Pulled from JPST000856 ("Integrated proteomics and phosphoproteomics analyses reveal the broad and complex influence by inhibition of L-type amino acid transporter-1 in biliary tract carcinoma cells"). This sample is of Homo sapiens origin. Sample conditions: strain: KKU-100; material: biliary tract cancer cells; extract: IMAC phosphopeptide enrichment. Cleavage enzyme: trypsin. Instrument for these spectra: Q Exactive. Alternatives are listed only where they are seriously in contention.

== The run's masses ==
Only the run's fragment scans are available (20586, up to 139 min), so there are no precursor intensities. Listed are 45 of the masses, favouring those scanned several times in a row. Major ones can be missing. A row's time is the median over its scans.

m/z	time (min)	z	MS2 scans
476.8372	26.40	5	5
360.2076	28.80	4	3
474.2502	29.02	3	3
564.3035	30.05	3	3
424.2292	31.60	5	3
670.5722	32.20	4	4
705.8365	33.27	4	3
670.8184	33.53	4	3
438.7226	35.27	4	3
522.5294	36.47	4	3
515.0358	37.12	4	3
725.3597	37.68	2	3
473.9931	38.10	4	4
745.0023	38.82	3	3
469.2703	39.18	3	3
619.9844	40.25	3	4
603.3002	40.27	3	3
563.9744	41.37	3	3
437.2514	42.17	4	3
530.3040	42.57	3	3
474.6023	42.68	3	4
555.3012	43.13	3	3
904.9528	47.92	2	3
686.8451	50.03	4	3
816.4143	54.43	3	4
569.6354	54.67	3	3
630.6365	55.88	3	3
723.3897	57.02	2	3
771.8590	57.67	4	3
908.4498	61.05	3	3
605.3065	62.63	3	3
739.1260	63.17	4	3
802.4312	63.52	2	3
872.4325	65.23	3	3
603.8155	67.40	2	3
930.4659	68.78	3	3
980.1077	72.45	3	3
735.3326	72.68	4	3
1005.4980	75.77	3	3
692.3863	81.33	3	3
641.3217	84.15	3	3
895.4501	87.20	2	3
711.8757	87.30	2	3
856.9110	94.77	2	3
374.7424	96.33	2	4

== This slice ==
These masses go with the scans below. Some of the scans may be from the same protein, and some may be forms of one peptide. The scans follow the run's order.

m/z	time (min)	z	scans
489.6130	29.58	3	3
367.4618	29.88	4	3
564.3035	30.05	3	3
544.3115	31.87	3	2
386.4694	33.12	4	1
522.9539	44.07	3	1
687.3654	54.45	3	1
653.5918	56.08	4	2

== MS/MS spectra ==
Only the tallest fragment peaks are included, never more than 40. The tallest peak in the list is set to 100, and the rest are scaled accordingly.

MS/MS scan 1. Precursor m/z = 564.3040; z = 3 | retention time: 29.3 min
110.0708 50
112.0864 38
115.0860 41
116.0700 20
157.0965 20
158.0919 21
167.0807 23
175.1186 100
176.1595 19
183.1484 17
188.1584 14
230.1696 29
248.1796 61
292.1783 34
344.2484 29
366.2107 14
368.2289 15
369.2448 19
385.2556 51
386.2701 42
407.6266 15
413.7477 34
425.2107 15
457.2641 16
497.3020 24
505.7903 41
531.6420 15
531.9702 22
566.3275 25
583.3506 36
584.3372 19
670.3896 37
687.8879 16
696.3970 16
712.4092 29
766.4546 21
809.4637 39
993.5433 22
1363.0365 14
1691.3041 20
Possible peptides: {"(tmt)-RQS(ph)PSPSTRPIR": "confident, 99%"}
Source protein: Serine/arginine repetitive matrix protein 1 (SRRM1, Q8IYB3)
Peaks accounted for: immonium R-NH3 = 112.0864 | y1-NH3+ = 158.0919 | y1+ = 175.1186 | intact tag = 230.1696 | b3-H3PO4++ = 292.1783 | y3-NH3+ = 368.2289 | y3+ = 385.2556 | b1+ = 386.2701 | y7++ = 413.7477 | y8++ = 457.2641 | b2-NH3+ = 497.3020 | y9++ = 505.7903 | prec-H3PO4+++ = 531.6420 | b3-H3PO4+ = 583.3506 | y6-NH3+ = 712.4092 | y7-NH3+ = 809.4637 | y9-NH3+ = 993.5433

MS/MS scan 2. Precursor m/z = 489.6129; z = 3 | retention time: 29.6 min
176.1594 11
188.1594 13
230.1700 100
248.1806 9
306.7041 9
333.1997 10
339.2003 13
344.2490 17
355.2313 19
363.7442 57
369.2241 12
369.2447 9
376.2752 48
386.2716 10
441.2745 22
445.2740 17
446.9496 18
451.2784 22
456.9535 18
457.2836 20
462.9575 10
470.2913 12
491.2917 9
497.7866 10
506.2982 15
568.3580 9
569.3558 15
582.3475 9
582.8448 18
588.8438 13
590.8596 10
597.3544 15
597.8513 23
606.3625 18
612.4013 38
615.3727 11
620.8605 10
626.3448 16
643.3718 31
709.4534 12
Possible peptides: {"(tmt)-RTSS(ph)PPRK(tmt)": "tentative, 50%", "(tmt)-RTS(ph)SPPRK(tmt)": "doubtful, 35%", "(tmt)-RT(ph)SSPPRK(tmt)": "doubtful, 5%"}
Source protein: Serine/arginine repetitive matrix protein 1 (SRRM1, Q8IYB3)
Peaks accounted for (best match): intact tag = 230.1700 | y3-NH3++ = 306.7041 | y4-NH3++ = 355.2313 | y4++ = 363.7442 | y1+ = 376.2752 | b1+ = 386.2716 | prec-H3PO4+++ = 456.9535 | prec-H3PO4+++ 13C = 457.2836 | b2-NH3+ = 470.2913 | y3-NH3+ = 612.4013 | b4-H3PO4+ = 643.3718 | y4-NH3+ = 709.4534

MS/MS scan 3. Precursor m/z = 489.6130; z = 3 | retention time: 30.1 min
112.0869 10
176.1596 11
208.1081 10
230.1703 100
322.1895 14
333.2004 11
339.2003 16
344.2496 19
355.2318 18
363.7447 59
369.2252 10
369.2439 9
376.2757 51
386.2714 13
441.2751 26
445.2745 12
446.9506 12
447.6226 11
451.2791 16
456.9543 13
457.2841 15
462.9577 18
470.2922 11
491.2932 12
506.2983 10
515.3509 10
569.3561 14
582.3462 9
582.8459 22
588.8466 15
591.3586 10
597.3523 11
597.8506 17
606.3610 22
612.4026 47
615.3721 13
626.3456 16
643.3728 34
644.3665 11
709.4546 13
Possible peptides: {"(tmt)-RTSS(ph)PPRK(tmt)": "leaning, 75%", "(tmt)-RTS(ph)SPPRK(tmt)": "doubtful, 15%"}
Source protein: Serine/arginine repetitive matrix protein 1 (SRRM1, Q8IYB3)
Peaks accounted for (best match): immonium R-NH3 = 112.0869 | intact tag = 230.1703 | b4-H3PO4++ = 322.1895 | y4-NH3++ = 355.2318 | y4++ = 363.7447 | y1+ = 376.2757 | b1+ = 386.2714 | prec-H3PO4+++ = 456.9543 | b2-NH3+ = 470.2922 | y2-NH3+ = 515.3509 | y3-NH3+ = 612.4026 | b4-H3PO4+ = 643.3728 | y4-NH3+ = 709.4546

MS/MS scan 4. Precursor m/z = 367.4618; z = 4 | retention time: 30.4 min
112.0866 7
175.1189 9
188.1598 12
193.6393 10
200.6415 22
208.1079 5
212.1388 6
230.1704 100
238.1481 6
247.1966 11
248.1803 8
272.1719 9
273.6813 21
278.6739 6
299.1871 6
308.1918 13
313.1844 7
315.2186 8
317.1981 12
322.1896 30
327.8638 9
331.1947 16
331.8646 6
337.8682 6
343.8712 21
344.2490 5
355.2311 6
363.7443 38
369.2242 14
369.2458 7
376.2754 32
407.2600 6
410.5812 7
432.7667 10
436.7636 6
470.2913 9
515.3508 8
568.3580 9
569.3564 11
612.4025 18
Possible peptides: {"(tmt)-RTS(ph)SPPRK(tmt)": "leaning, 70%", "(tmt)-RTSS(ph)PPRK(tmt)": "doubtful, 20%", "(tmt)-RT(ph)SSPPRK(tmt)": "doubtful, 10%"}
Source protein: Serine/arginine repetitive matrix protein 1 (SRRM1, Q8IYB3)
Peaks accounted for (best match): immonium R-NH3 = 112.0866 | b1++ = 193.6393 | intact tag = 230.1704 | b3-H3PO4++ = 278.6739 | y3++ = 315.2186 | b4-H3PO4++ = 322.1896 | y4-NH3++ = 355.2311 | y4++ = 363.7443 | y1+ = 376.2754 | y5++ = 407.2600 | b2-NH3+ = 470.2913 | y2-NH3+ = 515.3508 | y3-NH3+ = 612.4025

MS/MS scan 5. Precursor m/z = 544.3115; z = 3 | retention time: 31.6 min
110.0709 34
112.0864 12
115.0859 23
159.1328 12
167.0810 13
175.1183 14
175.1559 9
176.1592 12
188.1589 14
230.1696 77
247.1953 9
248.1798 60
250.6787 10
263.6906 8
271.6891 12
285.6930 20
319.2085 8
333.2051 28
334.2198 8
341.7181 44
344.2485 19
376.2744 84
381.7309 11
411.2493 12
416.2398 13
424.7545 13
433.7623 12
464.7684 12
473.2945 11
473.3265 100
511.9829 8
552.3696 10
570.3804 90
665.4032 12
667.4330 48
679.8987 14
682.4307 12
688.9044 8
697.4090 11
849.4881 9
Possible peptides: {"(tmt)-RRAS(ph)PSPPPK(tmt)": "fairly confident, 95%"}
Source protein: Serine/arginine repetitive matrix protein 1 (SRRM1, Q8IYB3)
Peaks accounted for: immonium R-NH3 = 112.0864 | intact tag = 230.1696 | b2++ = 271.6891 | y3++ = 285.6930 | y4++ = 334.2198 | b4-H3PO4++ = 341.7181 | y1+ = 376.2744 | b6-H3PO4++ = 433.7623 | y2+ = 473.3265 | y3-H2O+ = 552.3696 | y3+ = 570.3804 | y4+ = 667.4330 | b4-H3PO4+ = 682.4307

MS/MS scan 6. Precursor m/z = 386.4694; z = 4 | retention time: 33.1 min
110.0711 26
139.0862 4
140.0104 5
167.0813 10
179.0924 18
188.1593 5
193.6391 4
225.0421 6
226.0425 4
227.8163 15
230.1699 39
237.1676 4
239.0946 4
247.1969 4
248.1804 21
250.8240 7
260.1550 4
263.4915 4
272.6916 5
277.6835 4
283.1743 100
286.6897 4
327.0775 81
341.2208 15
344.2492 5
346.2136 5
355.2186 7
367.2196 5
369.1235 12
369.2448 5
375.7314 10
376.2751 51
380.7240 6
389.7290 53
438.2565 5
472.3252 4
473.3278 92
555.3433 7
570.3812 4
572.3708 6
Possible peptides: {"(tmt)-RVSHS(ph)PPPK(tmt)": "confident, 98%"}
Source protein: Serine/arginine repetitive matrix protein 1 (SRRM1, Q8IYB3)
Peaks accounted for: immonium H = 110.0711 | b1++ = 193.6391 | intact tag = 230.1699 | y2++ = 237.1676 | b3-H2O++ = 277.6835 | b3++ = 286.6897 | b4-H2O++ = 346.2136 | b4++ = 355.2186 | y1+ = 376.2751 | b5-H3PO4++ = 389.7290 | b6-H3PO4++ = 438.2565 | y2+ = 473.3278 | b3-NH3+ = 555.3433 | y3+ = 570.3812 | b3+ = 572.3708

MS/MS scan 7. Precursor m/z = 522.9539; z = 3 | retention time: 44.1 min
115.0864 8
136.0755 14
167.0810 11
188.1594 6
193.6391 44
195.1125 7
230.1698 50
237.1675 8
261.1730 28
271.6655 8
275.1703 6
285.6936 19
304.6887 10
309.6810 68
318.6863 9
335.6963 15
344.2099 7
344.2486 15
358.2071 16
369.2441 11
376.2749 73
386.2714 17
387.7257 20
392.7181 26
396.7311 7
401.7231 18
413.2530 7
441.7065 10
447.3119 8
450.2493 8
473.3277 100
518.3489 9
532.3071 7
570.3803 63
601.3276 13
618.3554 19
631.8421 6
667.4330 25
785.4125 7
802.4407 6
Possible peptides: {"(tmt)-RYS(ph)PSPPPK(tmt)": "confident, 99%"}
Source protein: Serine/arginine repetitive matrix protein 1 (SRRM1, Q8IYB3)
Peaks accounted for: immonium Y = 136.0755 | b1++ = 193.6391 | internal PP = 195.1125 | intact tag = 230.1698 | y2++ = 237.1675 | b2++ = 275.1703 | y3++ = 285.6936 | b3-H3PO4++ = 309.6810 | b4-H3PO4++ = 358.2071 | y1+ = 376.2749 | b1+ = 386.2714 | b5-H3PO4++ = 401.7231 | b5-H2O++ = 441.7065 | b6-H3PO4++ = 450.2493 | y2+ = 473.3277 | b2-NH3+ = 532.3071 | y3+ = 570.3803 | b3-H3PO4+ = 618.3554 | y4+ = 667.4330 | b5-H3PO4+ = 802.4407

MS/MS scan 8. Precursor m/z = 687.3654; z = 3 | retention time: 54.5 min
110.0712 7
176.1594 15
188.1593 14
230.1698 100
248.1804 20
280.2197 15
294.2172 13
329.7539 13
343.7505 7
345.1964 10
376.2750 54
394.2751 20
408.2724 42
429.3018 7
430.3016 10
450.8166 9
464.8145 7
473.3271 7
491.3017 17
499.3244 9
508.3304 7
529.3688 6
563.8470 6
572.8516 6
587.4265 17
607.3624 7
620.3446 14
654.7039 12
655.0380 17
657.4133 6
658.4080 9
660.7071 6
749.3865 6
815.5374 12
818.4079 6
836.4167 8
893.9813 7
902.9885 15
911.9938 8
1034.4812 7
Possible peptides: {"(tmt)-K(tmt)VELS(ph)ESEEDK(tmt)": "leaning, 80%", "(tmt)-K(tmt)VELSES(ph)EEDK(tmt)": "doubtful, 15%"}
Source protein: Serine/arginine repetitive matrix protein 1 (SRRM1, Q8IYB3)
Peaks accounted for (best match): intact tag = 230.1698 | b1++ = 294.2172 | b2++ = 343.7505 | y1+ = 376.2750 | b3++ = 408.2724 | b4++ = 464.8145 | y2+ = 491.3017 | b5-H3PO4++ = 499.3244 | b6-H3PO4++ = 563.8470 | b1+ = 587.4265 | b7-H3PO4++ = 607.3624 | y3+ = 620.3446 | prec-H3PO4+++ = 654.7039 | prec-H3PO4+++ 13C = 655.0380 | y4+ = 749.3865 | b3+ = 815.5374 | y5-H2O+ = 818.4079 | y5+ = 836.4167 | y7-H3PO4+ = 1034.4812

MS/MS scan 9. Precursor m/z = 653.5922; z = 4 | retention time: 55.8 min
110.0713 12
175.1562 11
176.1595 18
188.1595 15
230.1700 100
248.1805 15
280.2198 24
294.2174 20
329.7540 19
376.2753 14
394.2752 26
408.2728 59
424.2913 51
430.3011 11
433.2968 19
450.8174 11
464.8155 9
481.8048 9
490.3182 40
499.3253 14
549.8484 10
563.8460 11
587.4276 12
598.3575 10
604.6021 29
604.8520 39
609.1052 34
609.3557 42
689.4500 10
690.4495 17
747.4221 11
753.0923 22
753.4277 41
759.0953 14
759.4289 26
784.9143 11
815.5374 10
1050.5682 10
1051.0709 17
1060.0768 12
Possible peptides: {"(tmt)-K(tmt)VELS(ph)ES(ph)EEDK(tmt)GGK(tmt)": "confident, 99%"}
Source protein: Serine/arginine repetitive matrix protein 1 (SRRM1, Q8IYB3)
Peaks accounted for: intact tag = 230.1700 | b1++ = 294.2174 | y1+ = 376.2753 | b3++ = 408.2728 | y4++ = 424.2913 | y2+ = 433.2968 | b4++ = 464.8155 | y5++ = 481.8048 | y3+ = 490.3182 | b5-H3PO4++ = 499.3253 | b6-H3PO4++ = 563.8460 | b1+ = 587.4276 | b3+ = 815.5374

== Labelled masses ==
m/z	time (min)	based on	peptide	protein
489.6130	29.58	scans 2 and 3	(tmt)-RTSS(ph)PPRK(tmt) (site uncertain)	SRRM1
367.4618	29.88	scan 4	(tmt)-RTS(ph)SPPRK(tmt) (site uncertain)	SRRM1
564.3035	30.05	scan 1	(tmt)-RQS(ph)PSPSTRPIR	SRRM1
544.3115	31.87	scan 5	(tmt)-RRAS(ph)PSPPPK(tmt)	SRRM1
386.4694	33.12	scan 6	(tmt)-RVSHS(ph)PPPK(tmt)	SRRM1
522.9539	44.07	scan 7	(tmt)-RYS(ph)PSPPPK(tmt)	SRRM1
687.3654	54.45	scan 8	(tmt)-K(tmt)VELS(ph)ESEEDK(tmt) (site uncertain)	SRRM1
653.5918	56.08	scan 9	(tmt)-K(tmt)VELS(ph)ES(ph)EEDK(tmt)GGK(tmt)	SRRM1

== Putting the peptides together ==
- Scans 1, 2, 3, 4, 5, 6, 7, 8 and 9: 7 peptides of Serine/arginine repetitive matrix protein 1 (SRRM1, Q8IYB3). These scans cover residues 377-384, 459-472, 603-611, 623-632, 634-642 and 711-722 of its 904 residues.